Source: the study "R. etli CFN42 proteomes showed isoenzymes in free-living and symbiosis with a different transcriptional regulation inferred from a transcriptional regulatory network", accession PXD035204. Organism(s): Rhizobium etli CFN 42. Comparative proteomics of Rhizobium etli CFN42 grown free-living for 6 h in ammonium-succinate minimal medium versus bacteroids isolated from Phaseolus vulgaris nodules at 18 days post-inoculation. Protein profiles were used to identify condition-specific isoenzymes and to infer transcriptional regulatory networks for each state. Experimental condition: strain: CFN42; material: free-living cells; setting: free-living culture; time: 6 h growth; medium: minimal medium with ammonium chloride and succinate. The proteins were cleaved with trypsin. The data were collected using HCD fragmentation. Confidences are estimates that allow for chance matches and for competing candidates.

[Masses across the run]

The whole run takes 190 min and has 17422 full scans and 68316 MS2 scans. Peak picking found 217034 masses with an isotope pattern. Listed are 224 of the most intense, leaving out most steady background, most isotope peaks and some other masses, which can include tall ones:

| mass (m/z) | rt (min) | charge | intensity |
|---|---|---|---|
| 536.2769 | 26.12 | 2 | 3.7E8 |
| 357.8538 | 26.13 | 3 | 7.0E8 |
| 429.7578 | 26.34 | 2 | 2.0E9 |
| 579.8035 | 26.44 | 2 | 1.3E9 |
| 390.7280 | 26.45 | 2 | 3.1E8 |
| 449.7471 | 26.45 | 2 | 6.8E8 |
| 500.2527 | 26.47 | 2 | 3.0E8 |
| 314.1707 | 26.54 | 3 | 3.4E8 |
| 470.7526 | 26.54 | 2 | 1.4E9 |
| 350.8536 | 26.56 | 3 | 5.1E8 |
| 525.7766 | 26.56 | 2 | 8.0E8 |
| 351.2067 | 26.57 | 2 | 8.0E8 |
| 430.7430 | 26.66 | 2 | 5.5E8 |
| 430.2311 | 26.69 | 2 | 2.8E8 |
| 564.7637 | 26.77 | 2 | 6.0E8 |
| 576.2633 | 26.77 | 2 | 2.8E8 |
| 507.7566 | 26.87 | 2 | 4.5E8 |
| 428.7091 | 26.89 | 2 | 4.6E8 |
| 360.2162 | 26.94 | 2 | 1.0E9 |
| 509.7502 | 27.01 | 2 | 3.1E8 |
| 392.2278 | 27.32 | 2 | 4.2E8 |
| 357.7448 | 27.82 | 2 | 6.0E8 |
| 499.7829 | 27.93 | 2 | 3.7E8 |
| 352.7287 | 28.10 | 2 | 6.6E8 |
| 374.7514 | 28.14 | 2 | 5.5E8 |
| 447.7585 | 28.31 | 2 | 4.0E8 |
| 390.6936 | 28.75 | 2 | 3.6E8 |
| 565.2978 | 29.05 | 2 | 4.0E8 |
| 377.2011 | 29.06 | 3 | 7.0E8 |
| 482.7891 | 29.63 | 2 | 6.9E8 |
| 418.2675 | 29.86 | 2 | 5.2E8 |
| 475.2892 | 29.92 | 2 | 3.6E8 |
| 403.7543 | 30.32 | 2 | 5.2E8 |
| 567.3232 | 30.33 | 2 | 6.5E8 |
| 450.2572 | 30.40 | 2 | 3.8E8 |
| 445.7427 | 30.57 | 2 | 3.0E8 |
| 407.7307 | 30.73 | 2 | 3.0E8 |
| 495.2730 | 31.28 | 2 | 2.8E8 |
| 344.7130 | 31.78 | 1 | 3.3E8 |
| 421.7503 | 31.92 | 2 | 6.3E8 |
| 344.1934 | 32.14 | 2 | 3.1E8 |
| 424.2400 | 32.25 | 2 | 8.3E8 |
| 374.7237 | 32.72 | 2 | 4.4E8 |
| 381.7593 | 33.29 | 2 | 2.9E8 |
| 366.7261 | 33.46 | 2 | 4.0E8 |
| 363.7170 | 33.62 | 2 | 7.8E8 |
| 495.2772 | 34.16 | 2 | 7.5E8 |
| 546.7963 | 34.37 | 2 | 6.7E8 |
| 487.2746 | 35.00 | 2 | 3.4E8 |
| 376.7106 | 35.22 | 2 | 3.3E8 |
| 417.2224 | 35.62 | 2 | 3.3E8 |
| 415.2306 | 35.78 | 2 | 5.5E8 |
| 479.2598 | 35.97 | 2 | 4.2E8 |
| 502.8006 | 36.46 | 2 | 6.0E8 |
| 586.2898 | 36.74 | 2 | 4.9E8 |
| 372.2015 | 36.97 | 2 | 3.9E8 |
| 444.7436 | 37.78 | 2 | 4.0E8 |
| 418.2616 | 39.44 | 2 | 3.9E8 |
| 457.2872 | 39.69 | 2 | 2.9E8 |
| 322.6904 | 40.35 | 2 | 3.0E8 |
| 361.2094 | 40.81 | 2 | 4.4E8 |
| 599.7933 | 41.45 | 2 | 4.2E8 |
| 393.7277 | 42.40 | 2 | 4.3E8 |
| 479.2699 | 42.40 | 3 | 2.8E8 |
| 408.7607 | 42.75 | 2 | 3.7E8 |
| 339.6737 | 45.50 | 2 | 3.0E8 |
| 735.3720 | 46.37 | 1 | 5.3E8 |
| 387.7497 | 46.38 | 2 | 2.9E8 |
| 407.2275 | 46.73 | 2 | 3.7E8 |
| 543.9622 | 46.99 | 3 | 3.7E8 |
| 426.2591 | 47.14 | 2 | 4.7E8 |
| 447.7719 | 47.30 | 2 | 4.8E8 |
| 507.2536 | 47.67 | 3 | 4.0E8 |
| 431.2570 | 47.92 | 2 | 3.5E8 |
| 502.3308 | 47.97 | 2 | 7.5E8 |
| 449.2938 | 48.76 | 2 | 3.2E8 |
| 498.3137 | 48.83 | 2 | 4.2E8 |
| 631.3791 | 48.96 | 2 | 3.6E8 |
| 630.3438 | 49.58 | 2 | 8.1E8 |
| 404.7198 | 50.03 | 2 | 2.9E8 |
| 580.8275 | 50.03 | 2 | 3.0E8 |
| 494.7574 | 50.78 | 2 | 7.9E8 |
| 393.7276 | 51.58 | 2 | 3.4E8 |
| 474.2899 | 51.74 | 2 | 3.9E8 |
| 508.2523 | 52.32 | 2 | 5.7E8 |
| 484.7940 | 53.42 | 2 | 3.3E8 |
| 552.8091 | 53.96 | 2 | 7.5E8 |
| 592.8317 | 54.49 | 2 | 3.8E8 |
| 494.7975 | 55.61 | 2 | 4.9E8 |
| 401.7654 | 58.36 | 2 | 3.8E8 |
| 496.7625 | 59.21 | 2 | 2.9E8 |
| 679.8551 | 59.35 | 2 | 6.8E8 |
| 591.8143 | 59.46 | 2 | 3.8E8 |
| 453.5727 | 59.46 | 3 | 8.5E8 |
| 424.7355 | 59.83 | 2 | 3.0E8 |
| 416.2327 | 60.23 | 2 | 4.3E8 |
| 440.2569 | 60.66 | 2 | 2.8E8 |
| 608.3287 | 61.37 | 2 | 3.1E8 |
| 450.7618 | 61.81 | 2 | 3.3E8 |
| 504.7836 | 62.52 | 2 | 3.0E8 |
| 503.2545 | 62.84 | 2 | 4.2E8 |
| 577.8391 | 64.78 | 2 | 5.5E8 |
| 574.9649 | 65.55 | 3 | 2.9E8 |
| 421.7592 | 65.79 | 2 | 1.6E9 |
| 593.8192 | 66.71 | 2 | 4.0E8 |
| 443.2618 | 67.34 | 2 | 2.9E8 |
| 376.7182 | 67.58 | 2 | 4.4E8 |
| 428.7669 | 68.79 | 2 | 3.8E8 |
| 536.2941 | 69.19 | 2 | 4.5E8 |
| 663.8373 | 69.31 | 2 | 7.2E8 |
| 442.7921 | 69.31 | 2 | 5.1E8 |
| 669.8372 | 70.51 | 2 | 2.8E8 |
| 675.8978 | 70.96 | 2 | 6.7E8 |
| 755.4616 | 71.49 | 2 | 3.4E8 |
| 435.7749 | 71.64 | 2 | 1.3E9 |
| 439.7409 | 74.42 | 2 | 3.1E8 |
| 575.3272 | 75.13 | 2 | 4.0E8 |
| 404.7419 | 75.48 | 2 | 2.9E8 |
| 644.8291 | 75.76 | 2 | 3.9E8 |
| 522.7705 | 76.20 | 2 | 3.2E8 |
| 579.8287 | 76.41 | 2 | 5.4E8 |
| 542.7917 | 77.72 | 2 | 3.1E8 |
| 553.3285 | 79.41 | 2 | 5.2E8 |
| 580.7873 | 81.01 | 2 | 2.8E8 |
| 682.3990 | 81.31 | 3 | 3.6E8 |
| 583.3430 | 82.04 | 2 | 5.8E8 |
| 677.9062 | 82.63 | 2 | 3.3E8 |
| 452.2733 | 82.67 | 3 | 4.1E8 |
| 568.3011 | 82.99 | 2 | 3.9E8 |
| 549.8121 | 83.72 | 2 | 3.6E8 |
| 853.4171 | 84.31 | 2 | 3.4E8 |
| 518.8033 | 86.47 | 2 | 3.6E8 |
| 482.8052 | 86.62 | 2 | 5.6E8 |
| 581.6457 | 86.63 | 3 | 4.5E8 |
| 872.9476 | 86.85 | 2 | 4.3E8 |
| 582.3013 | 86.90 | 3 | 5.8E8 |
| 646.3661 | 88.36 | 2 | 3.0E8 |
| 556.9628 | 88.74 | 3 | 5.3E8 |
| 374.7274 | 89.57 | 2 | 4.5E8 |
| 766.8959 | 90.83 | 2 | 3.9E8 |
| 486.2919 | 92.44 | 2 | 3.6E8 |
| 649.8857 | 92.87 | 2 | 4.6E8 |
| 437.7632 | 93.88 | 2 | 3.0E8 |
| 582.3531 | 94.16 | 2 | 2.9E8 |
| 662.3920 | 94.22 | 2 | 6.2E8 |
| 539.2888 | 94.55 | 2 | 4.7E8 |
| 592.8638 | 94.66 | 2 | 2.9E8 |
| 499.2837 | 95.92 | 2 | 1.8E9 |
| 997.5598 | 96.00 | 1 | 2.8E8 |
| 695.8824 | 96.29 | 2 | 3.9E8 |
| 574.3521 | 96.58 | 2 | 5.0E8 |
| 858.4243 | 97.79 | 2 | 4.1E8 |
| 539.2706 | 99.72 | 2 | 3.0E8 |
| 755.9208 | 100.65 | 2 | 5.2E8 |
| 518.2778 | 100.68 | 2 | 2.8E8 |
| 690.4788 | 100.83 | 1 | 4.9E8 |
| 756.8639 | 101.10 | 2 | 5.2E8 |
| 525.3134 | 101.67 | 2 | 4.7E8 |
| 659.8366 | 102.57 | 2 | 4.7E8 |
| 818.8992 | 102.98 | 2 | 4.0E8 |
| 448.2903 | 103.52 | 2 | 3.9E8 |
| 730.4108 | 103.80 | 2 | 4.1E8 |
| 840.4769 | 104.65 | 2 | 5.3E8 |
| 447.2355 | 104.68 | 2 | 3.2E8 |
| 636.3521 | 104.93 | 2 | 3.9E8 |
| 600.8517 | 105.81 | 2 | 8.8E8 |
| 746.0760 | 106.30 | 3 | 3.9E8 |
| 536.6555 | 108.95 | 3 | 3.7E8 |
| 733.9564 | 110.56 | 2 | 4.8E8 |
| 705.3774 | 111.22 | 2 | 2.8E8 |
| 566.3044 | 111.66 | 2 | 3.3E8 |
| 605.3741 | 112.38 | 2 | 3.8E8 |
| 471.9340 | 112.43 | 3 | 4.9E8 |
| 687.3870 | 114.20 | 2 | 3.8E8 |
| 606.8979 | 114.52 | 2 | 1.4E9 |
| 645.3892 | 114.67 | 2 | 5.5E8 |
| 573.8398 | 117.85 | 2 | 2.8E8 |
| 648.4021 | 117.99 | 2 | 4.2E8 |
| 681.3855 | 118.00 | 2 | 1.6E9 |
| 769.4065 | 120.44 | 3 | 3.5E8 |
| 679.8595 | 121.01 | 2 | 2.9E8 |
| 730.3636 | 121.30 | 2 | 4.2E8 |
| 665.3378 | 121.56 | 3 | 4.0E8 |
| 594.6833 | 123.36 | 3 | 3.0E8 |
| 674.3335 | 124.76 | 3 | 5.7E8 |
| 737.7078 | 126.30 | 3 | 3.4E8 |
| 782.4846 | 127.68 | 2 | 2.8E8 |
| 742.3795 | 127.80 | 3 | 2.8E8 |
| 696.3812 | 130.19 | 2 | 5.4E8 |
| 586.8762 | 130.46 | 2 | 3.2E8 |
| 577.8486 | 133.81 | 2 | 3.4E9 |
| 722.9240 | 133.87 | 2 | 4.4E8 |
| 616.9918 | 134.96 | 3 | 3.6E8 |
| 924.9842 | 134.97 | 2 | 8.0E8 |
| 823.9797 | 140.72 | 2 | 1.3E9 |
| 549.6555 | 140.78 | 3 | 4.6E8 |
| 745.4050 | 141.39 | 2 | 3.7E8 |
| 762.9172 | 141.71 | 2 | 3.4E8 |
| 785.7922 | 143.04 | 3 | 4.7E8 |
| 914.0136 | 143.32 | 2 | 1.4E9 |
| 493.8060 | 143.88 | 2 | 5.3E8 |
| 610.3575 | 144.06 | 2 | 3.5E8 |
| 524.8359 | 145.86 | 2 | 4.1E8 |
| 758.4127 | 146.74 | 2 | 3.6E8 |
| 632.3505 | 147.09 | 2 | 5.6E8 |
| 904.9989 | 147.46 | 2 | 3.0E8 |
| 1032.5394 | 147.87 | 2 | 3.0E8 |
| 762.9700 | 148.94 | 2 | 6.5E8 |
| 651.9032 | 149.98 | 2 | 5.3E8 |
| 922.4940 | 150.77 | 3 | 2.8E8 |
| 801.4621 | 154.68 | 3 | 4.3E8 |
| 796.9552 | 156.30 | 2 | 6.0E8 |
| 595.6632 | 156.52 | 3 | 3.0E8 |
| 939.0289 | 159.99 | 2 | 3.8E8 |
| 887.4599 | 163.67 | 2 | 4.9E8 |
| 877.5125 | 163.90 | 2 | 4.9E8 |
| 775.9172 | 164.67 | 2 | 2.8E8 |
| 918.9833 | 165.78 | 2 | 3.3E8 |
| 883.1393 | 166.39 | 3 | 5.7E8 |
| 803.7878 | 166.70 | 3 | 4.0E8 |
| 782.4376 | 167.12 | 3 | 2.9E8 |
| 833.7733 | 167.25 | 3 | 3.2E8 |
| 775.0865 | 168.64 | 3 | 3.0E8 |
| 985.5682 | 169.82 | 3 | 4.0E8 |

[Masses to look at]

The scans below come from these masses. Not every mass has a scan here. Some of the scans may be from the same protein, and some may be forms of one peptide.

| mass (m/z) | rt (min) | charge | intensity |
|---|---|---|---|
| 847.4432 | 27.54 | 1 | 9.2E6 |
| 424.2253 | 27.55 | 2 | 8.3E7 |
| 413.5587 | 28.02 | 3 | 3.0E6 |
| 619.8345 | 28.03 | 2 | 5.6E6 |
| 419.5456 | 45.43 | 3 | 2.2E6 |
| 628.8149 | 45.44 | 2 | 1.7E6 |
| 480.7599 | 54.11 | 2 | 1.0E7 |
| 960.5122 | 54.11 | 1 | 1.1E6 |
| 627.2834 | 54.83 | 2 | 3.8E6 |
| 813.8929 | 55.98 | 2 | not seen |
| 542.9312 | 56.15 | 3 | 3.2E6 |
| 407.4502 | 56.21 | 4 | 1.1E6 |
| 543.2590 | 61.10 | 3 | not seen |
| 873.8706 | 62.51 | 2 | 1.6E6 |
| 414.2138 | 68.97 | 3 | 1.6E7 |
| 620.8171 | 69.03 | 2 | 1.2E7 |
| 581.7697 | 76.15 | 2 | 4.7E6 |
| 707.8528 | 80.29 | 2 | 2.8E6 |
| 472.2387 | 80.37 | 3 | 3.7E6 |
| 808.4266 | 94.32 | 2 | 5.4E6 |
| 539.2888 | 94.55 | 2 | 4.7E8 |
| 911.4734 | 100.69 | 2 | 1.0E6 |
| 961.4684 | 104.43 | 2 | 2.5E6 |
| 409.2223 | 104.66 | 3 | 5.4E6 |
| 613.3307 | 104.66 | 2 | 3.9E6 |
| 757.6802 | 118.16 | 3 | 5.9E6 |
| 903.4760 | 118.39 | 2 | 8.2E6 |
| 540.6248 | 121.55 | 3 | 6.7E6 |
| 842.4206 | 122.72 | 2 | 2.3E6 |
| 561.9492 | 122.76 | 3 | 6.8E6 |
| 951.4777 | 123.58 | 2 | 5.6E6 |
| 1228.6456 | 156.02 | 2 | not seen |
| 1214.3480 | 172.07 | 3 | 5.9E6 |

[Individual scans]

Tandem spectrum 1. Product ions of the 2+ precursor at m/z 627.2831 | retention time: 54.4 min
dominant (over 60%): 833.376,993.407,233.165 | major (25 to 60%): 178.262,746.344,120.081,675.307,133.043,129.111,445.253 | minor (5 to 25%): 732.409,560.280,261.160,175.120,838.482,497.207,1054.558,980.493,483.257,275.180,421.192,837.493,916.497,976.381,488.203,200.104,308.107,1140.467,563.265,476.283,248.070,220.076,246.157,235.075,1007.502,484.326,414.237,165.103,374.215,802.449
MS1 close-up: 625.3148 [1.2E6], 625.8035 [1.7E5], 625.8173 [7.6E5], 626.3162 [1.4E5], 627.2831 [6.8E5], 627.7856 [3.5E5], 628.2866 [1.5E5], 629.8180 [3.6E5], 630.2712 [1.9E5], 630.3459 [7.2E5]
Identified fragments:
| m/z | ion |
|---|---|
| 175.120 | y1 +R |
| 246.157 | y2 +A |
| 374.215 | y3 +Q |
| 445.253 | y4 +A |
| 560.280 | y5 +D |
| 675.307 | y6 +D |
| 746.344 | y7 +A |
| 833.376 | y8 +S |
| 993.407 | y9 +C[Carbamidomethyl] |
| 497.207 | y9^2+ |
| 1140.467 | y10 +F |
| 261.160 | b2 +LF |
| 421.192 | b3 +C[Carbamidomethyl] |
| 976.381 | y9-NH3 |
| 488.203 | y9-H2O^2+ |
| 233.165 | a2 |
| 200.104 | internal-AQ |
| 220.076 | internal-C[Carbamidomethyl]S-CO |
| 248.070 | internal-C[Carbamidomethyl]S |
| 308.107 | internal-FC[Carbamidomethyl] |
| 120.081 | imm(F) |
| 133.043 | imm(C(cam)) |
Top candidate: LFC[Carbamidomethyl]SADDAQAR [99%]

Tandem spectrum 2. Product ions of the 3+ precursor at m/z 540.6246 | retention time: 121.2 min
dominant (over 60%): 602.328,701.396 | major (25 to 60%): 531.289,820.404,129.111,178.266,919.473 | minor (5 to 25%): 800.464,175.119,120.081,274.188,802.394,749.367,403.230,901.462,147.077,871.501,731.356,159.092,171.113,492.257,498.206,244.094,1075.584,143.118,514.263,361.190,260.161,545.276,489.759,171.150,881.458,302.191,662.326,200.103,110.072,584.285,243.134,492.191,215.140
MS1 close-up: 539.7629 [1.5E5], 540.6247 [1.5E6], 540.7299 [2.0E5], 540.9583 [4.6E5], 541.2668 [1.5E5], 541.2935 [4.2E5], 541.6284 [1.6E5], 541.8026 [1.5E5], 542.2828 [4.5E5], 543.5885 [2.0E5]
Identified fragments: -
Top candidate: none found

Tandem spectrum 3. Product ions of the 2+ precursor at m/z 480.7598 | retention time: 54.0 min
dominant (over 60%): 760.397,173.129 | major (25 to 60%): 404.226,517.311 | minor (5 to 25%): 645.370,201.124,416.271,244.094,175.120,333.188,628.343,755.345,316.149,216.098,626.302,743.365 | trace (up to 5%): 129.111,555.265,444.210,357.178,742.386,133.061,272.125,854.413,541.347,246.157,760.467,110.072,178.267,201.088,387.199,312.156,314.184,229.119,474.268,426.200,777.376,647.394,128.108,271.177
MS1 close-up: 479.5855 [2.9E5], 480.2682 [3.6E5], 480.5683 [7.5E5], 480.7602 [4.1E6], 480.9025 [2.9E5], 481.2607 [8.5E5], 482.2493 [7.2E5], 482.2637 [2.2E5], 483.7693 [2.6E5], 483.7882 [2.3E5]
Identified fragments:
| m/z | ion |
|---|---|
| 175.120 | y1 +R |
| 246.157 | y2 +A |
| 333.188 | y3 +S |
| 404.226 | y4 +A |
| 517.311 | y5 +I |
| 645.370 | y6 +Q |
| 760.397 | y7 +D |
| 201.124 | b2 +SI |
| 316.149 | b3 +D |
| 444.210 | b4 +Q |
| 387.199 | y4-NH3 |
| 628.343 | y6-NH3 |
| 314.184 | y6-H2O^2+ |
| 742.386 | y7-H2O |
| 743.365 | y7-NH3 |
| 426.200 | b4-H2O |
| 173.129 | a2 |
| 216.098 | internal-DQ-CO |
| 229.119 | internal-ID |
| 244.094 | internal-DQ |
| 357.178 | internal-IDQ |
Top candidate: SIDQIASAR [99%]

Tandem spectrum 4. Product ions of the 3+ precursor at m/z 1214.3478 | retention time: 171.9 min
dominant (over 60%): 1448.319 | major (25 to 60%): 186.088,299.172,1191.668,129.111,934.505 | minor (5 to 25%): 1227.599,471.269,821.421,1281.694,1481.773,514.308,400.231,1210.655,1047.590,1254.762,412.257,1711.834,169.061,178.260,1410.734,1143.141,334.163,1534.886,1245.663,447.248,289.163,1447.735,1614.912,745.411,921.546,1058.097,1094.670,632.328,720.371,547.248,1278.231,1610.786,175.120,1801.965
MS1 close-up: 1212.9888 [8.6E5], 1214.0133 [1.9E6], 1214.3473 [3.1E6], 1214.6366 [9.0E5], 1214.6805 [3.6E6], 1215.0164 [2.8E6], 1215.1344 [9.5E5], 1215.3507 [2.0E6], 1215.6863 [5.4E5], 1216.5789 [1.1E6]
Identified fragments: -
Top candidate: none found

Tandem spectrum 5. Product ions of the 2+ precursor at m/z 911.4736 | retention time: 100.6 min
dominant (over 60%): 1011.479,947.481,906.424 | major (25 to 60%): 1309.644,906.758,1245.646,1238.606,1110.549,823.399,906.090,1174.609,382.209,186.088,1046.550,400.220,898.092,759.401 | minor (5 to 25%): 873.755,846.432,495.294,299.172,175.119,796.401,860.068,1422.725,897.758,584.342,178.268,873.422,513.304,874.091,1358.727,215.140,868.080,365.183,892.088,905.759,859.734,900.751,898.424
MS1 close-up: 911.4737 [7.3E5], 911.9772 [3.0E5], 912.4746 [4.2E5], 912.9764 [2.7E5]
Identified fragments:
| m/z | ion |
|---|---|
| 175.119 | y1 +R |
| 823.399 | y7 |
| 1011.479 | y9 +TS |
| 1110.549 | y10 +V |
| 1238.606 | y11 +Q |
| 1309.644 | y12 +A |
| 1422.725 | y13 +L |
| 186.088 | b2 +AN |
| 299.172 | b3 +I |
| 400.220 | b4 +T |
| 513.304 | b5 +L |
| 584.342 | b6 +A |
| 759.401 | y7-CH4SO |
| 846.432 | y8-CH4SO |
| 947.481 | y9-CH4SO |
| 1046.550 | y10-CH4SO |
| 1174.609 | y11-CH4SO |
| 1245.646 | y12-CH4SO |
| 1358.727 | y13-CH4SO |
| 382.209 | b4-H2O |
| 495.294 | b5-H2O |
| 215.140 | internal-IT |
Top candidate: ANITLAQVTSPTTM[Oxidation]TTR [99%]

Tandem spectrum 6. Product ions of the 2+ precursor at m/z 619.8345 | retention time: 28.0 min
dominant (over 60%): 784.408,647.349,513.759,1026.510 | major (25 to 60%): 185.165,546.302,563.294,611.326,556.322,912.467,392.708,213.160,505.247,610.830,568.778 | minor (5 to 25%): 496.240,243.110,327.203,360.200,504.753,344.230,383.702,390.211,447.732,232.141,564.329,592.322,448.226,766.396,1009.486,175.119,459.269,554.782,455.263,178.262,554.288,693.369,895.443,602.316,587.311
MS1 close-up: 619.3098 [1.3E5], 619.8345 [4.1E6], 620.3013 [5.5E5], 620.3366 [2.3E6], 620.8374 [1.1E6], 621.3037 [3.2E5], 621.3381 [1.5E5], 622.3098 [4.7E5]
Identified fragments:
| m/z | ion |
|---|---|
| 175.119 | y1 +R |
| 232.141 | y2 +G |
| 360.200 | y3 +Q |
| 459.269 | y4 +V |
| 546.302 | y5 +S |
| 647.349 | y6 +T |
| 784.408 | y7 +H |
| 392.708 | y7^2+ |
| 912.467 | y8 +Q |
| 1026.510 | y9 +N |
| 513.759 | y9^2+ |
| 563.294 | y10^2+ +V |
| 213.160 | b2 +IV |
| 327.203 | b3 +N |
| 455.263 | b4 +Q |
| 592.322 | b5 +H |
| 693.369 | b6 +T |
| 766.396 | y7-H2O |
| 383.702 | y7-H2O^2+ |
| 895.443 | y8-NH3 |
| 447.732 | y8-H2O^2+ |
| 448.226 | y8-NH3^2+ |
| 1009.486 | y9-NH3 |
| 504.753 | y9-H2O^2+ |
| 505.247 | y9-NH3^2+ |
| 554.288 | y10-H2O^2+ |
| 554.782 | y10-NH3^2+ |
| 185.165 | a2 |
| 564.329 | a5 |
| 610.830 | p-H2O^2+ |
| 611.326 | p-NH3^2+ |
| 243.110 | internal-NQ |
Top candidate: IVNQHTSVQGR [99%]

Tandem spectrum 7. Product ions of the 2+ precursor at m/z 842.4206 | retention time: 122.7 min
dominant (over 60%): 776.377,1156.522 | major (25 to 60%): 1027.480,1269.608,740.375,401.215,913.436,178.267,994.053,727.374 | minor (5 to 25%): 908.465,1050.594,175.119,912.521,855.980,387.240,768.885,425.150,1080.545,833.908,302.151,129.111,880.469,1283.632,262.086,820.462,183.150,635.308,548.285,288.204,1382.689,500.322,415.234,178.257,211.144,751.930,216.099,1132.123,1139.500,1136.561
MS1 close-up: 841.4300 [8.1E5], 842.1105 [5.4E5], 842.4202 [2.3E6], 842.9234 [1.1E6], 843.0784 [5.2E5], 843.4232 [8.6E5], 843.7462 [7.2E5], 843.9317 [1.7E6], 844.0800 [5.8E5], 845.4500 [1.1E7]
Identified fragments:
| m/z | ion |
|---|---|
| 175.119 | y1 +R |
| 401.215 | y3 +PE |
| 548.285 | y4 +F |
| 776.377 | y6 +PM |
| 913.436 | y7 +H |
| 1027.480 | y8 +N |
| 1156.522 | y9 +E |
| 1269.608 | y10 +L |
| 635.308 | y10^2+ |
| 1382.689 | y11 +L |
| 740.375 | y12^2+ +P |
| 768.885 | y13^2+ +G |
| 302.151 | b3 +FGP |
| 415.234 | b4 +L |
| 908.465 | b8 |
| 1136.561 | b10 +PM |
| 1283.632 | b11 +F |
| 1139.500 | y9-NH3 |
| 387.240 | a4 |
| 880.469 | a8 |
| 833.908 | p-NH3^2+ |
| 183.150 | internal-PL-CO |
| 211.144 | internal-PL |
Top candidate: FGPLLENHPMFPER [99%]

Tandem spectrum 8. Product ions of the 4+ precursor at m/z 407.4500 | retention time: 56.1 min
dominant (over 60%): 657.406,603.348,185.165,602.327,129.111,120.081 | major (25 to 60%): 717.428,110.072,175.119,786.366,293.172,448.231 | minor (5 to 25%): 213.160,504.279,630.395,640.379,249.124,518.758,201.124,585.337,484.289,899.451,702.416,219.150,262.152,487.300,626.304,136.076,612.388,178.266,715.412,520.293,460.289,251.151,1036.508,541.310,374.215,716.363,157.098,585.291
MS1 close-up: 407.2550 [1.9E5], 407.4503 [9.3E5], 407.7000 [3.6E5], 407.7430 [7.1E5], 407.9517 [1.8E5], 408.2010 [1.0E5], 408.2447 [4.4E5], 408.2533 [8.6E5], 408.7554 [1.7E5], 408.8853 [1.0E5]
Identified fragments:
| m/z | ion |
|---|---|
| 175.119 | y1 +R |
| 262.152 | y2 +S |
| 448.231 | y3 +W |
| 585.291 | y4 +H |
| 786.366 | y6 +SN |
| 899.451 | y7 +L |
| 1036.508 | y8 +H |
| 518.758 | y8^2+ |
| 626.304 | y10^2+ +SQ |
| 219.150 | a2 |
| 110.072 | imm(H) |
| 120.081 | imm(F) |
Top candidate: VFESQHLSNHWSR [99%]

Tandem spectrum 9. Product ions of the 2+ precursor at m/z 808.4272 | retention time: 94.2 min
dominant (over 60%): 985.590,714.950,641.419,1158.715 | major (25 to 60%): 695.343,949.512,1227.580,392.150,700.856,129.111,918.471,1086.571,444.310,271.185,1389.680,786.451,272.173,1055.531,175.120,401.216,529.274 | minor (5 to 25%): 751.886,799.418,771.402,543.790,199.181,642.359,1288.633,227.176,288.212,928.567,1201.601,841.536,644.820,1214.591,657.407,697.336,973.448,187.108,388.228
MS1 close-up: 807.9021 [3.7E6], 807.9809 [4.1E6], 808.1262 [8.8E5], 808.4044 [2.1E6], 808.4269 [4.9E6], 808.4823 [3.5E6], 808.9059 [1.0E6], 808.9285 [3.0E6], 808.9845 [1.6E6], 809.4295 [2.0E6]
Identified fragments:
| m/z | ion |
|---|---|
| 175.120 | y1 +R |
| 657.407 | y6 |
| 786.451 | y7 +E |
| 949.512 | y8 +Y |
| 1086.571 | y9 +H |
| 543.790 | y9^2+ |
| 1201.601 | y10 +D |
| 1288.633 | y11 +S |
| 644.820 | y11^2+ |
| 1389.680 | y12 +T |
| 695.343 | y12^2+ |
| 751.886 | y13^2+ +L |
| 227.176 | b2 +IL |
| 199.181 | a2 |
| 799.418 | p-H2O^2+ |
Top candidate: ILTSDHYENLALAR [99%]

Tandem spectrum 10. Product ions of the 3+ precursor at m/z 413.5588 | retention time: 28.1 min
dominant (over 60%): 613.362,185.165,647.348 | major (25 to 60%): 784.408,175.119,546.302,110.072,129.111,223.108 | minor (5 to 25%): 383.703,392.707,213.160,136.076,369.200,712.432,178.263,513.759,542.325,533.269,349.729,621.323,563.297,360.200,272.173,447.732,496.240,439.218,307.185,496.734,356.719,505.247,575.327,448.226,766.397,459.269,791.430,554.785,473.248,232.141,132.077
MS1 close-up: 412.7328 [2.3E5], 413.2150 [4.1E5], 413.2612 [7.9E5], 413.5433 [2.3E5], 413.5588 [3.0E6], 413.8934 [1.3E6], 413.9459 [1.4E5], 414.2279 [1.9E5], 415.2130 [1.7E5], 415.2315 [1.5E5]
The same neutral mass as scan 6, in a different charge state and at about the same time. Shared peaks include scan 6's y3, y4, y5, y6, y7, y7^2+, y9^2+ and y10^2+.
Identified fragments:
| m/z | ion |
|---|---|
| 175.119 | y1 +R |
| 232.141 | y2 +G |
| 360.200 | y3 +Q |
| 459.269 | y4 +V |
| 546.302 | y5 +S |
| 647.348 | y6 +T |
| 784.408 | y7 +H |
| 392.707 | y7^2+ |
| 513.759 | y9^2+ +NQ |
| 563.297 | y10^2+ +V |
| 213.160 | b2 +IV |
| 766.397 | y7-H2O |
| 383.703 | y7-H2O^2+ |
| 447.732 | y8-H2O^2+ |
| 448.226 | y8-NH3^2+ |
| 505.247 | y9-NH3^2+ |
| 554.785 | y10-NH3^2+ |
| 185.165 | a2 |
| 110.072 | imm(H) |
Top candidate: IVNQHTSVQGR [99%]

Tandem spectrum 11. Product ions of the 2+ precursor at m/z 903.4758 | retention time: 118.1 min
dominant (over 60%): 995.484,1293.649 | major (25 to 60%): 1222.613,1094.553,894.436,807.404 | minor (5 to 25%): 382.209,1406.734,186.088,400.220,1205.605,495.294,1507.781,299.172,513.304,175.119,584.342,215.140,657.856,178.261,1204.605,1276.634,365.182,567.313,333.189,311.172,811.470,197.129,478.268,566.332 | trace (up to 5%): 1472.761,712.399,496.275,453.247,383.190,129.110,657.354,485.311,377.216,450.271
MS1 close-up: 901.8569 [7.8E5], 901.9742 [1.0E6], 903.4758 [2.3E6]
Against scan 5, this peptide measures about 16.00 Da lighter. Recurring here: that scan's b2, b3, b4, b5, b6 and y1. Shifted by that mass: that scan's y7 to 807.404, y9 to 995.484, y10 to 1094.553, y11 to 1222.613, y12 to 1293.649.
Identified fragments:
| m/z | ion |
|---|---|
| 175.119 | y1 +R |
| 377.216 | y3 +TT |
| 807.404 | y7 |
| 894.436 | y8 +S |
| 995.484 | y9 +T |
| 1094.553 | y10 +V |
| 1222.613 | y11 +Q |
| 1293.649 | y12 +A |
| 1406.734 | y13 +L |
| 1507.781 | y14 +T |
| 186.088 | b2 +AN |
| 299.172 | b3 +I |
| 400.220 | b4 +T |
| 513.304 | b5 +L |
| 584.342 | b6 +A |
| 712.399 | b7 +Q |
| 811.470 | b8 +V |
| 1204.605 | y11-H2O |
| 1276.634 | y12-NH3 |
| 382.209 | b4-H2O |
| 383.190 | b4-NH3 |
| 495.294 | b5-H2O |
| 496.275 | b5-NH3 |
| 566.332 | b6-H2O |
| 567.313 | b6-NH3 |
| 485.311 | a5 |
| 197.129 | internal-IT-H2O |
| 215.140 | internal-IT |
Top candidate: ANITLAQVTSPTTMTTR [99%]

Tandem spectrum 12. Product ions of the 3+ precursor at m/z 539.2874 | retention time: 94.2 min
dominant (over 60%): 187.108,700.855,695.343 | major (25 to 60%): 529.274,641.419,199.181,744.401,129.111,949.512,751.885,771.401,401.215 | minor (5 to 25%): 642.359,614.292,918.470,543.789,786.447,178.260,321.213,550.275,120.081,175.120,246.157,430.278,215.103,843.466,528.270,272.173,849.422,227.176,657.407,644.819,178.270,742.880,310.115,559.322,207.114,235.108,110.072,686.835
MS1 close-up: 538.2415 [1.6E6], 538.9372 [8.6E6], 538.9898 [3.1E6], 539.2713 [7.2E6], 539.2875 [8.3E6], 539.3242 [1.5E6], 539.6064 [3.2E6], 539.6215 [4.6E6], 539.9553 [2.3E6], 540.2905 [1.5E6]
The same neutral mass as scan 9, in a different charge state and at about the same time. Shared peaks include that scan's y1, y6, y7, y8, y9^2+, y11^2+, y12^2+ and y13^2+.
Identified fragments:
| m/z | ion |
|---|---|
| 175.120 | y1 +R |
| 246.157 | y2 +A |
| 430.278 | y4 +AL |
| 657.407 | y6 +NL |
| 786.447 | y7 +E |
| 949.512 | y8 +Y |
| 543.789 | y9^2+ +H |
| 644.819 | y11^2+ +SD |
| 695.343 | y12^2+ +T |
| 751.885 | y13^2+ +L |
| 227.176 | b2 +IL |
| 686.835 | y12-NH3^2+ |
| 742.880 | y13-H2O^2+ |
| 199.181 | a2 |
| 110.072 | imm(H) |
Top candidate: ILTSDHYENLALAR [99%]

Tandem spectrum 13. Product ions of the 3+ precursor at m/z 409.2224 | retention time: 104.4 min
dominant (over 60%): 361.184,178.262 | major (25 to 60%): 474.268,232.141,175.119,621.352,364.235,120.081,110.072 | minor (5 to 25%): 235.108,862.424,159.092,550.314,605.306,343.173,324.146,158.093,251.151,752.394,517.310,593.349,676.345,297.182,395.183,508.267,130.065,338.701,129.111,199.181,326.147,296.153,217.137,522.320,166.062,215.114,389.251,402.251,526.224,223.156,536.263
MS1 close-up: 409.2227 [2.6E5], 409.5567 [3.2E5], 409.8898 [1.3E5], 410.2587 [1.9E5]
Identified fragments:
| m/z | ion |
|---|---|
| 175.119 | y1 +R |
| 232.141 | y2 +G |
| 361.184 | y3 +E |
| 474.268 | y4 +I |
| 605.306 | y5 +M |
| 676.345 | y6 +A |
| 862.424 | y7 +W |
| 364.235 | b3 +LIH |
| 550.314 | b4 +W |
| 621.352 | b5 +A |
| 752.394 | b6 +M |
| 158.093 | y1-NH3 |
| 215.114 | y2-NH3 |
| 343.173 | y3-H2O |
| 199.181 | a2 |
| 522.320 | a4 |
| 223.156 | internal-IH-CO |
| 251.151 | internal-IH |
| 296.153 | internal-HW-CO |
| 324.146 | internal-HW |
| 395.183 | internal-HWA |
| 508.267 | internal-IHWA |
| 526.224 | internal-HWAM |
| 110.072 | imm(H) |
| 159.092 | imm(W) |
Top candidate: LIHWAMIEGR [99%]

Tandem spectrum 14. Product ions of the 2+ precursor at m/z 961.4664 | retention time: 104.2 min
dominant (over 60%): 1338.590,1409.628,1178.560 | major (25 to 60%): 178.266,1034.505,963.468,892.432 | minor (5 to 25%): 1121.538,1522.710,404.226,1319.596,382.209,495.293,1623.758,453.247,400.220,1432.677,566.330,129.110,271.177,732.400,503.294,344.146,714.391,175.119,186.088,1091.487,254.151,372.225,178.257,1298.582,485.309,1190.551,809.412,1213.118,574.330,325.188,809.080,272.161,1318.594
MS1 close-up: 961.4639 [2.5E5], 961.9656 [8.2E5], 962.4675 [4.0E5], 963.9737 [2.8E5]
Identified fragments:
| m/z | ion |
|---|---|
| 175.119 | y1 +R |
| 404.226 | y4 +SAA |
| 503.294 | y5 +V |
| 574.330 | y6 +A |
| 732.400 | y8 +SA |
| 892.432 | y9 +C[Carbamidomethyl] |
| 963.468 | y10 +A |
| 1034.505 | y11 +A |
| 1121.538 | y12 +S |
| 1178.560 | y13 +G |
| 1338.590 | y14 +C[Carbamidomethyl] |
| 1409.628 | y15 +A |
| 1522.710 | y16 +L |
| 1623.758 | y17 +T |
| 186.088 | b3 +GAG |
| 400.220 | b5 +LT |
| 714.391 | y8-H2O |
| 382.209 | b5-H2O |
| 495.293 | b6-H2O |
| 566.330 | b7-H2O |
| 372.225 | a5 |
| 254.151 | internal-GLT-H2O |
| 272.161 | internal-GLT |
Top candidate: GAGLTLAC[Carbamidomethyl]GSAAC[Carbamidomethyl]SAAVSAAR [99%]

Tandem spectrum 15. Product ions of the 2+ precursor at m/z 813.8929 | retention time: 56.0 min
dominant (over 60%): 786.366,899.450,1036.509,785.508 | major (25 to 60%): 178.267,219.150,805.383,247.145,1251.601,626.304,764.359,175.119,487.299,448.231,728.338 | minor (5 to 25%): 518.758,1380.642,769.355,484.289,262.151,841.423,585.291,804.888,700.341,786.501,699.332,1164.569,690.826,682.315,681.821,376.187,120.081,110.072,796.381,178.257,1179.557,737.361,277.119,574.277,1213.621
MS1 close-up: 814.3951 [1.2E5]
The same neutral mass as scan 8, at another charge and at about the same time. Recurring here: that scan's y2, y3, y4, y6, y7, y8, y8^2+ and y10^2+.
Identified fragments:
| m/z | ion |
|---|---|
| 175.119 | y1 +R |
| 262.151 | y2 +S |
| 448.231 | y3 +W |
| 585.291 | y4 +H |
| 699.332 | y5 +N |
| 786.366 | y6 +S |
| 899.450 | y7 +L |
| 1036.509 | y8 +H |
| 518.758 | y8^2+ |
| 1164.569 | y9 +Q |
| 1251.601 | y10 +S |
| 626.304 | y10^2+ |
| 1380.642 | y11 +E |
| 690.826 | y11^2+ |
| 764.359 | y12^2+ +F |
| 247.145 | b2 +VF |
| 376.187 | b3 +E |
| 728.338 | b6 +SQH |
| 841.423 | b7 +L |
| 1179.557 | b10 +SNH |
| 574.277 | y9-NH3^2+ |
| 681.821 | y11-H2O^2+ |
| 219.150 | a2 |
| 700.341 | a6 |
| 804.888 | p-H2O^2+ |
| 805.383 | p-NH3^2+ |
| 277.119 | internal-FE |
| 110.072 | imm(H) |
| 120.081 | imm(F) |
Top candidate: VFESQHLSNHWSR [99%]

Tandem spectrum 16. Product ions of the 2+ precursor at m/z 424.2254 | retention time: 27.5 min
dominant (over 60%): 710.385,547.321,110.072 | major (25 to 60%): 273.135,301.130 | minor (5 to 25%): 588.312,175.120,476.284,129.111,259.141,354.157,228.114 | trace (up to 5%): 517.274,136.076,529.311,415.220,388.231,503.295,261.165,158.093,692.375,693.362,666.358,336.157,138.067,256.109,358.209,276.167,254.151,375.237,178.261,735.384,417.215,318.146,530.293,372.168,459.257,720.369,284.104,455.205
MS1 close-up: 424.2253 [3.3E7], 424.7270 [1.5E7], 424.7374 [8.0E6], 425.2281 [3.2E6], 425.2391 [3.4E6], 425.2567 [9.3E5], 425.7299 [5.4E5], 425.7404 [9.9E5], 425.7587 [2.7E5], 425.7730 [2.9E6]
Identified fragments:
| m/z | ion |
|---|---|
| 175.120 | y1 +R |
| 276.167 | y2 +T |
| 375.237 | y3 +V |
| 476.284 | y4 +T |
| 547.321 | y5 +A |
| 710.385 | y6 +Y |
| 301.130 | b2 +HY |
| 372.168 | b3 +A |
| 158.093 | y1-NH3 |
| 259.141 | y2-NH3 |
| 358.209 | y3-NH3 |
| 459.257 | y4-NH3 |
| 529.311 | y5-H2O |
| 530.293 | y5-NH3 |
| 692.375 | y6-H2O |
| 693.362 | y6-NH3 |
| 354.157 | b3-H2O |
| 455.205 | b4-H2O |
| 273.135 | a2 |
| 415.220 | p-H2O^2+ |
| 318.146 | internal-YAT-H2O |
| 336.157 | internal-YAT |
| 110.072 | imm(H) |
| 136.076 | imm(Y) |
Top candidate: HYATVTR [99%]

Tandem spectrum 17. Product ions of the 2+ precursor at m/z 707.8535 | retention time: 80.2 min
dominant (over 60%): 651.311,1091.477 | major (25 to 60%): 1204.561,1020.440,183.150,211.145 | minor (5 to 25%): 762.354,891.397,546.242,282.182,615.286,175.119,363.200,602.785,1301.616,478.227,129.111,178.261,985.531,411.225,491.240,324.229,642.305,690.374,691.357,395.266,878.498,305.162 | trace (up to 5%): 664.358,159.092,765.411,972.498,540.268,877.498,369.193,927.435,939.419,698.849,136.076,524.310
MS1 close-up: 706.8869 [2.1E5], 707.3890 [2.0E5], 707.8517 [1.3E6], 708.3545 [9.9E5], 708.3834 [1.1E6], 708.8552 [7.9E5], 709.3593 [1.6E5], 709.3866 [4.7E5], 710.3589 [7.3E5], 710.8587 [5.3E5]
Identified fragments:
| m/z | ion |
|---|---|
| 175.119 | y1 +R |
| 363.200 | y3 +TS |
| 478.227 | y4 +D |
| 615.286 | y5 +H |
| 762.354 | y6 +F |
| 891.397 | y7 +E |
| 1020.440 | y8 +E |
| 1091.477 | y9 +A |
| 546.242 | y9^2+ |
| 1204.561 | y10 +L |
| 602.785 | y10^2+ |
| 1301.616 | y11 +P |
| 651.311 | y11^2+ |
| 211.145 | b2 +IP |
| 324.229 | b3 +L |
| 395.266 | b4 +A |
| 524.310 | b5 +E |
| 642.305 | y11-H2O^2+ |
| 183.150 | a2 |
| 698.849 | p-H2O^2+ |
| 282.182 | internal-PLA |
| 411.225 | internal-PLAE |
| 540.268 | internal-PLAEE |
Top candidate: IPLAEEFHDTSR [99%]

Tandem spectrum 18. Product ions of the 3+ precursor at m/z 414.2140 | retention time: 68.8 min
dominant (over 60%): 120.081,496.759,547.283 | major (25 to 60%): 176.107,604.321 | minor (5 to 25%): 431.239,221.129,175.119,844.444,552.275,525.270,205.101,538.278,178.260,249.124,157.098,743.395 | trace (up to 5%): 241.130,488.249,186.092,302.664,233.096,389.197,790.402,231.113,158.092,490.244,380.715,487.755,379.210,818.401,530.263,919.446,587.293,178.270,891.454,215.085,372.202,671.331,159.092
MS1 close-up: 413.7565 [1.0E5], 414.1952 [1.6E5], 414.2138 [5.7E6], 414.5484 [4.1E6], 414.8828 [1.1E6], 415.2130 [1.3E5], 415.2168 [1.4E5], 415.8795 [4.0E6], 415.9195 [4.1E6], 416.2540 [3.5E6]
Identified fragments:
| m/z | ion |
|---|---|
| 175.119 | y1 +R |
| 379.210 | y3 +GF |
| 604.321 | y5 +PQ |
| 302.664 | y5^2+ |
| 380.715 | y6^2+ +R |
| 431.239 | y7^2+ +T |
| 496.759 | y8^2+ +M |
| 547.283 | y9^2+ +T |
| 249.124 | b2 +FT |
| 919.446 | b8 |
| 158.092 | y1-NH3 |
| 490.244 | y4-NH3 |
| 587.293 | y5-NH3 |
| 743.395 | y6-NH3 |
| 372.202 | y6-NH3^2+ |
| 844.444 | y7-NH3 |
| 487.755 | y8-H2O^2+ |
| 488.249 | y8-NH3^2+ |
| 538.278 | y9-H2O^2+ |
| 231.113 | b2-H2O |
| 221.129 | a2 |
| 891.454 | a8 |
| 205.101 | internal-TM-CO |
| 215.085 | internal-TM-H2O |
| 233.096 | internal-TM |
| 389.197 | internal-MTR |
| 120.081 | imm(F) |
Top candidate: FTMTRPQGFR [99%]

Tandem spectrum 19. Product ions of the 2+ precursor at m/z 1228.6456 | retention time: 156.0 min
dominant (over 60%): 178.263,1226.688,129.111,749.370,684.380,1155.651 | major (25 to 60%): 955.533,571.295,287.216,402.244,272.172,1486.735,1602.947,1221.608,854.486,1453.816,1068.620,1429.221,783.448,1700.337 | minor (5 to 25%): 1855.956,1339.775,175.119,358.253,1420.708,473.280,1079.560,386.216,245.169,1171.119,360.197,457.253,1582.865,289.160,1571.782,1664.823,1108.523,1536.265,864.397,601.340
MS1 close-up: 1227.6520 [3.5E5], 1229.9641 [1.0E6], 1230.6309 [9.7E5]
Identified fragments: -
Top candidate: unidentified

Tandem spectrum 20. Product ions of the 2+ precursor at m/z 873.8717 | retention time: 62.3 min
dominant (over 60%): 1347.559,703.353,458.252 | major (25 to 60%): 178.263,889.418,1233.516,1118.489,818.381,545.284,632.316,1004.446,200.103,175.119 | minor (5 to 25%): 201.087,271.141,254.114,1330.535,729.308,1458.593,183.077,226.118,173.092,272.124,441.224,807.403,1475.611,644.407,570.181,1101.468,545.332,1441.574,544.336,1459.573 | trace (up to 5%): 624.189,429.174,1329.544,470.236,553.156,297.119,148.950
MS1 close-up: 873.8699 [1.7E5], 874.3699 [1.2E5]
Identified fragments:
| m/z | ion |
|---|---|
| 175.119 | y1 +R |
| 458.252 | y3 +PW |
| 545.284 | y4 +S |
| 632.316 | y5 +S |
| 703.353 | y6 +A |
| 818.381 | y7 +D |
| 889.418 | y8 +A |
| 1004.446 | y9 +D |
| 1118.489 | y10 +N |
| 1233.516 | y11 +D |
| 1347.559 | y12 +N |
| 1475.611 | y13 +Q |
| 201.087 | b2 +EA |
| 272.124 | b3 +A |
| 441.224 | y3-NH3 |
| 1101.468 | y10-NH3 |
| 1329.544 | y12-H2O |
| 1330.535 | y12-NH3 |
| 1458.593 | y13-NH3 |
| 729.308 | y13-H2O^2+ |
| 183.077 | b2-H2O |
| 254.114 | b3-H2O |
| 173.092 | a2 |
| 200.103 | internal-AQ |
| 271.141 | internal-AAQ |
| 429.174 | internal-AQND |
Top candidate: EAAQNDNDADASSPWR [99%]

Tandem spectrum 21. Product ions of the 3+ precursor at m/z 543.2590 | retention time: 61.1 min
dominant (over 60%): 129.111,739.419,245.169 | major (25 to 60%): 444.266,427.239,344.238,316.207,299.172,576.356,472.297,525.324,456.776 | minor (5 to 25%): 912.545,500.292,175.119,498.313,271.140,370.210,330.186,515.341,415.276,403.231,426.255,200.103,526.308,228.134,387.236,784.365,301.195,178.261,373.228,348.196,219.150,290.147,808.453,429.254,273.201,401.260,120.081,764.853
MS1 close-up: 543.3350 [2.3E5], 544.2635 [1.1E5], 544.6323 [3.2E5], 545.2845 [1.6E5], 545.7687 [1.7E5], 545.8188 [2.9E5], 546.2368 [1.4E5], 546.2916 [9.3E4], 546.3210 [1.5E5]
Identified fragments: -
Top candidate: unassigned

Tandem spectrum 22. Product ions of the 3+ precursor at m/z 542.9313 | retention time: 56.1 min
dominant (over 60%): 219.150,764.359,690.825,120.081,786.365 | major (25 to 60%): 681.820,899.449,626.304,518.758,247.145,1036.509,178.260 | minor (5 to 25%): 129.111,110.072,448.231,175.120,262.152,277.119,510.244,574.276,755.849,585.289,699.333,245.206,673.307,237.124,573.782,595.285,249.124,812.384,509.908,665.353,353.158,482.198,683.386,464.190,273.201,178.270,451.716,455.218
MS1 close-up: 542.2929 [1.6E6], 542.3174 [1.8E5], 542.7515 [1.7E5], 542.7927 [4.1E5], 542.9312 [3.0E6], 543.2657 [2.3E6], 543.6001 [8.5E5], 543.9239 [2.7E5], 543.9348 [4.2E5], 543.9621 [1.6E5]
The same neutral mass as scan 15, in a different charge state and at about the same time. Shared peaks include scan 15's y5, y6, y7, y8, y8^2+, y10^2+, y11^2+ and y12^2+.
Identified fragments:
| m/z | ion |
|---|---|
| 175.120 | y1 +R |
| 262.152 | y2 +S |
| 448.231 | y3 +W |
| 585.289 | y4 +H |
| 699.333 | y5 +N |
| 786.365 | y6 +S |
| 899.449 | y7 +L |
| 1036.509 | y8 +H |
| 518.758 | y8^2+ |
| 626.304 | y10^2+ +SQ |
| 690.825 | y11^2+ +E |
| 764.359 | y12^2+ +F |
| 509.908 | y12^3+ |
| 247.145 | b2 +VF |
| 510.244 | y8-NH3^2+ |
| 573.782 | y9-H2O^2+ |
| 574.276 | y9-NH3^2+ |
| 681.820 | y11-H2O^2+ |
| 755.849 | y12-NH3^2+ |
| 219.150 | a2 |
| 249.124 | internal-FE-CO |
| 277.119 | internal-FE |
| 353.158 | internal-SQH |
| 482.198 | internal-ESQH |
| 110.072 | imm(H) |
| 120.081 | imm(F) |
Top candidate: VFESQHLSNHWSR [99%]

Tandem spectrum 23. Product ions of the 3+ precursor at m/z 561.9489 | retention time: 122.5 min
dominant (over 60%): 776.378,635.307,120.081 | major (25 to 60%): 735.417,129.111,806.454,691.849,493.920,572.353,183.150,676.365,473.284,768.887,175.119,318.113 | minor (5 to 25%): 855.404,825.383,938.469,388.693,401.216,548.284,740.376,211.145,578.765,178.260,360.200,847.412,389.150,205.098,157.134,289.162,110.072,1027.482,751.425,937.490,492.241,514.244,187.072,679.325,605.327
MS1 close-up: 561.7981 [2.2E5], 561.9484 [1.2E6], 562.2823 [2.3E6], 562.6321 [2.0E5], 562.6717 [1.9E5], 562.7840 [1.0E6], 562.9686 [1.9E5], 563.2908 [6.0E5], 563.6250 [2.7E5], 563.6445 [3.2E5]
The same neutral mass as scan 7, in a different charge state and at about the same time. The peaks in common include that scan's y1, y3, y4, y6, y8, y10^2+, y12^2+ and y13^2+.
Identified fragments:
| m/z | ion |
|---|---|
| 175.119 | y1 +R |
| 401.216 | y3 +PE |
| 548.284 | y4 +F |
| 679.325 | y5 +M |
| 776.378 | y6 +P |
| 388.693 | y6^2+ |
| 1027.482 | y8 +NH |
| 514.244 | y8^2+ |
| 578.765 | y9^2+ +E |
| 635.307 | y10^2+ +L |
| 691.849 | y11^2+ +L |
| 740.376 | y12^2+ +P |
| 493.920 | y12^3+ |
| 768.887 | y13^2+ +G |
| 205.098 | b2 +FG |
| 183.150 | internal-PL-CO |
| 211.145 | internal-PL |
| 110.072 | imm(H) |
| 120.081 | imm(F) |
Top candidate: FGPLLENHPMFPER [99%]

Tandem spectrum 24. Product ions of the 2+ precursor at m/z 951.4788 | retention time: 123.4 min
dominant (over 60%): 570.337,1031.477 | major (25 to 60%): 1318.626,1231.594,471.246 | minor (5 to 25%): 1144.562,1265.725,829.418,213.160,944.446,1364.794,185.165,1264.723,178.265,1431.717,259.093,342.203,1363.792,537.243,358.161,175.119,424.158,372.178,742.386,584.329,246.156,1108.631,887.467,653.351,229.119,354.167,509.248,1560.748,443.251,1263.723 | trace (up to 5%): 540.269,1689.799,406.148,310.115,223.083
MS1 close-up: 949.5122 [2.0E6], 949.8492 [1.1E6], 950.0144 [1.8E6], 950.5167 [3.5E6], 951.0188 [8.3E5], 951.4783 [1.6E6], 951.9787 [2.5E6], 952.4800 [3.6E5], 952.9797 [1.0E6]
Identified fragments:
| m/z | ion |
|---|---|
| 175.119 | y1 +R |
| 246.156 | y2 +A |
| 570.337 | y5 +PNL |
| 742.386 | y7 +GD |
| 829.418 | y8 +S |
| 944.446 | y9 +D |
| 1031.477 | y10 +S |
| 1144.562 | y11 +L |
| 1231.594 | y12 +S |
| 1318.626 | y13 +S |
| 1431.717 | y14 +L |
| 1560.748 | y15 +E |
| 1689.799 | y16 +E |
| 213.160 | b2 +IV |
| 342.203 | b3 +E |
| 471.246 | b4 +E |
| 584.329 | b5 +L |
| 653.351 | b6-H2O |
| 185.165 | a2 |
| 443.251 | a4 |
| 229.119 | internal-VE |
| 259.093 | internal-EE |
| 354.167 | internal-EEL-H2O |
| 358.161 | internal-VEE |
| 372.178 | internal-EEL |
Top candidate: IVEELSSLSDSGDPNLAR [99%]

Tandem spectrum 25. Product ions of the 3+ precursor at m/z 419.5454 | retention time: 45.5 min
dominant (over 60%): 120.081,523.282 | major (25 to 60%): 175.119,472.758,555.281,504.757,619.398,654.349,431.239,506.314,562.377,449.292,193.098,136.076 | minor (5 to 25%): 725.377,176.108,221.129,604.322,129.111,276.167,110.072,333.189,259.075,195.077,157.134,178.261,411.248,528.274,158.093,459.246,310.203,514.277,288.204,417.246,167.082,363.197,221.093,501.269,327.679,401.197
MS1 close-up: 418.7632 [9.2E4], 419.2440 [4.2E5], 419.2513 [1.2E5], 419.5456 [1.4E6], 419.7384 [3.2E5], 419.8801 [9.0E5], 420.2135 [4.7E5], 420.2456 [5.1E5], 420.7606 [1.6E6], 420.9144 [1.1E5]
Compared with scan 18, this peptide measures about 15.99 Da heavier. Recurring here: that scan's y1, y5 and y7^2+. Shifted by that mass, divided by the ion's charge: that scan's y8^2+ to 504.757, y9^2+ to 555.281.
Identified fragments:
| m/z | ion |
|---|---|
| 175.119 | y1 +R |
| 604.322 | y5 |
| 431.239 | y7^2+ +TR |
| 504.757 | y8^2+ +M[Oxidation] |
| 555.281 | y9^2+ +T |
| 158.093 | y1-NH3 |
| 472.758 | y8-CH4SO^2+ |
| 523.282 | y9-CH4SO^2+ |
| 221.129 | a2 |
| 120.081 | imm(F) |
Top candidate: FTM[Oxidation]TRPQGFR [99%]

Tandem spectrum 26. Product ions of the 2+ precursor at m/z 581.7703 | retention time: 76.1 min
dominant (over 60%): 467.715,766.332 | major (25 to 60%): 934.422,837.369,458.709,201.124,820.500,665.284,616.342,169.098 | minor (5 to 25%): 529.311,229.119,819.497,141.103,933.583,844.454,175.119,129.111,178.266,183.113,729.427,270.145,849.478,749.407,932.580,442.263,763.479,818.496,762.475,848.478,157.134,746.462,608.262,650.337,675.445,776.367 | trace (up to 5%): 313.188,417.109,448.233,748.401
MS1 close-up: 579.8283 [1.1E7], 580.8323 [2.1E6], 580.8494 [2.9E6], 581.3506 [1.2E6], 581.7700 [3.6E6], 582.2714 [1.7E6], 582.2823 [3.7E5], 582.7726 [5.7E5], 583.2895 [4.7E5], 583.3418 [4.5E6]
Identified fragments:
| m/z | ion |
|---|---|
| 175.119 | y1 +R |
| 448.233 | y3 +WS |
| 608.262 | y4 +C[Carbamidomethyl] |
| 665.284 | y5 +G |
| 766.332 | y6 +T |
| 837.369 | y7 +A |
| 934.422 | y8 +P |
| 467.715 | y8^2+ |
| 229.119 | b2 +LD |
| 458.709 | y8-H2O^2+ |
| 201.124 | a2 |
| 141.103 | internal-PA-CO |
| 169.098 | internal-PA |
| 270.145 | internal-PAT |
Top candidate: LDPATGC[Carbamidomethyl]WSR [99%]

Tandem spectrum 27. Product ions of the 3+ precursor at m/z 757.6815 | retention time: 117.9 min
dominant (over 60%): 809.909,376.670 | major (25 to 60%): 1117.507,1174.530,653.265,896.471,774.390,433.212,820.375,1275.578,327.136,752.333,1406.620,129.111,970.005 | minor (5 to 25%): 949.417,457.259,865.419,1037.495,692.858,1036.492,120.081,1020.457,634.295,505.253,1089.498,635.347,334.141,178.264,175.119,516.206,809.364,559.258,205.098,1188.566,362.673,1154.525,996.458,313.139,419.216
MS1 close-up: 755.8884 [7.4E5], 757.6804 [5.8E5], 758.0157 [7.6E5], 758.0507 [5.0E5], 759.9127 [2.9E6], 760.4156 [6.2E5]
Identified fragments:
| m/z | ion |
|---|---|
| 175.119 | y1 +R |
| 505.253 | y4 +WSG |
| 634.295 | y5 +E |
| 820.375 | y6 +W |
| 949.417 | y7 +E |
| 1020.457 | y8 +A |
| 1117.507 | y9 +P |
| 559.258 | y9^2+ |
| 1174.530 | y10 +G |
| 1275.578 | y11 +T |
| 1406.620 | y12 +M |
| 516.206 | b4 |
| 653.265 | b5 +H |
| 327.136 | b5^2+ |
| 752.333 | b6 +V |
| 376.670 | b6^2+ |
| 865.419 | b7 +I |
| 433.212 | b7^2+ |
| 996.458 | b8 +M |
| 1154.525 | b10 +TG |
Top candidate: ERDDHVIMTGPAEWEWSGR [99%]

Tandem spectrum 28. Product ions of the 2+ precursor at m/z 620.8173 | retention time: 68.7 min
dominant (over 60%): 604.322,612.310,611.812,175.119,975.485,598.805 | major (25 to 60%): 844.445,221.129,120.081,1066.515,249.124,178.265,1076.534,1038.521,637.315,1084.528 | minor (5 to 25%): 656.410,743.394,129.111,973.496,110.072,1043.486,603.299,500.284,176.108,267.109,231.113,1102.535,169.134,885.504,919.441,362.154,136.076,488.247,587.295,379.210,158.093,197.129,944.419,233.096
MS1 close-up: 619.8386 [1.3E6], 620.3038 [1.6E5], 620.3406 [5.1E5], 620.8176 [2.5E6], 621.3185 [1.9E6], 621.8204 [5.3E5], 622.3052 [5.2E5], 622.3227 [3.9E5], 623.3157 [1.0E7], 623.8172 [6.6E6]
The same neutral mass as scan 18, at another charge and at about the same time. Recurring here: scan 18's b2, b8, y1, y3 and y5.
Identified fragments:
| m/z | ion |
|---|---|
| 175.119 | y1 +R |
| 379.210 | y3 +GF |
| 604.322 | y5 +PQ |
| 249.124 | b2 +FT |
| 637.315 | b5 +MTR |
| 919.441 | b8 +PQG |
| 1066.515 | b9 +F |
| 158.093 | y1-NH3 |
| 587.295 | y5-NH3 |
| 743.394 | y6-NH3 |
| 844.445 | y7-NH3 |
| 975.485 | y8-NH3 |
| 488.247 | y8-NH3^2+ |
| 1076.534 | y9-NH3 |
| 231.113 | b2-H2O |
| 362.154 | b3-H2O |
| 221.129 | a2 |
| 1038.521 | a9 |
| 611.812 | p-H2O^2+ |
| 612.310 | p-NH3^2+ |
| 233.096 | internal-TM |
| 120.081 | imm(F) |
Top candidate: FTMTRPQGFR [99%]

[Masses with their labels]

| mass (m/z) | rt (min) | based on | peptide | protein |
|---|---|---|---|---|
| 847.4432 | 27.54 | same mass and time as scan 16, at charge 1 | HYATVTR | fpr |
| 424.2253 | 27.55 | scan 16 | HYATVTR | fpr |
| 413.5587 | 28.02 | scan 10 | IVNQHTSVQGR | Uncharacterized protein (Q2KBG1) |
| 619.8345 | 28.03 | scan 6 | IVNQHTSVQGR | Uncharacterized protein (Q2KBG1) |
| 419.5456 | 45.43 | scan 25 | FTM[Oxidation]TRPQGFR | fpr |
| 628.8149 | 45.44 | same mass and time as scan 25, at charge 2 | FTM[Oxidation]TRPQGFR | fpr |
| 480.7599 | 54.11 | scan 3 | SIDQIASAR | NAD-specific glutamate dehydrogenase protein (Q2K2T8) |
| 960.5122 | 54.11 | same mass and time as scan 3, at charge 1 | SIDQIASAR | NAD-specific glutamate dehydrogenase protein (Q2K2T8) |
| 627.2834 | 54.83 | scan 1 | LFC[Carbamidomethyl]SADDAQAR | Hypothetical conserved protein (Q2KC14) |
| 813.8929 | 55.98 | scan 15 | VFESQHLSNHWSR | Hypothetical conserved protein (Q2KC14) |
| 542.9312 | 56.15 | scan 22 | VFESQHLSNHWSR | Hypothetical conserved protein (Q2KC14) |
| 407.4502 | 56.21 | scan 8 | VFESQHLSNHWSR | Hypothetical conserved protein (Q2KC14) |
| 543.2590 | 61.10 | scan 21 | unassigned | - |
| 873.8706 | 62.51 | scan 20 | EAAQNDNDADASSPWR | Uncharacterized protein (Q2KBG1) |
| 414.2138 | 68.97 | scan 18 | FTMTRPQGFR | fpr |
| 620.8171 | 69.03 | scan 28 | FTMTRPQGFR | fpr |
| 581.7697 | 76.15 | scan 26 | LDPATGC[Carbamidomethyl]WSR | dapF |
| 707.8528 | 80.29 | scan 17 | IPLAEEFHDTSR | dapF |
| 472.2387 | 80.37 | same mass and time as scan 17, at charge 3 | IPLAEEFHDTSR | dapF |
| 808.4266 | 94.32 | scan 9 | ILTSDHYENLALAR | NAD-specific glutamate dehydrogenase protein (Q2K2T8) |
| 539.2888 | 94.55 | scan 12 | ILTSDHYENLALAR | NAD-specific glutamate dehydrogenase protein (Q2K2T8) |
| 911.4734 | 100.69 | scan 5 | ANITLAQVTSPTTM[Oxidation]TTR | dapF |
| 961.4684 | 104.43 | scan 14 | GAGLTLAC[Carbamidomethyl]GSAAC[Carbamidomethyl]SAAVSAAR | dapF |
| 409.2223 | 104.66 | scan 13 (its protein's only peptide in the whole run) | LIHWAMIEGR | Dithiol-disulfide isomerase protein (Involved in polyketide biosynthesis) (Q2K8F4) (rests on one peptide) |
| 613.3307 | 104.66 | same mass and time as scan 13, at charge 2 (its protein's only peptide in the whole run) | LIHWAMIEGR | Dithiol-disulfide isomerase protein (Involved in polyketide biosynthesis) (Q2K8F4) (rests on one peptide) |
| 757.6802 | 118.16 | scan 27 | ERDDHVIMTGPAEWEWSGR | dapF |
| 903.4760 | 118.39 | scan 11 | ANITLAQVTSPTTMTTR | dapF |
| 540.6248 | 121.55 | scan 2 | unassigned | - |
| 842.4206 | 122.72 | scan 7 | FGPLLENHPMFPER | dapF |
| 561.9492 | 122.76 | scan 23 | FGPLLENHPMFPER | dapF |
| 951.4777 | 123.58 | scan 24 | IVEELSSLSDSGDPNLAR | NAD-specific glutamate dehydrogenase protein (Q2K2T8) |
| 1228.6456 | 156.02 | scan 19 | unassigned | - |
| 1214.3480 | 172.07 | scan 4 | unassigned | - |

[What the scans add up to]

- Scans 1, 8, 15 and 22: 2 peptides of Hypothetical conserved protein (RHE_CH00811, Q2KC14). These scans cover residues 24-34 and 71-83 of its 146 residues.
- Scans 3, 9, 12 and 24: 3 peptides of NAD-specific glutamate dehydrogenase protein (RHE_CH04105, Q2K2T8). These scans cover residues 1503-1525 and 1557-1574 of its 1591 residues.
- Scans 5, 7, 11, 14, 17, 23, 26 and 27: 6 peptides of Diaminopimelate epimerase (dapF, Q2K386). These scans cover residues 129-140, 182-212, 217-237 and 264-292 of its 301 residues.
- Scans 6, 10 and 20: 2 peptides of Uncharacterized protein (RHE_CH01015, Q2KBG1). These scans cover residues 71-86 and 124-134 of its 240 residues.
- Scans 16, 18, 25 and 28: 2 peptides of ferredoxin--NADP(+) reductase (fpr, Q2K8H4). These scans cover residues 36-45 and 190-196 of its 270 residues.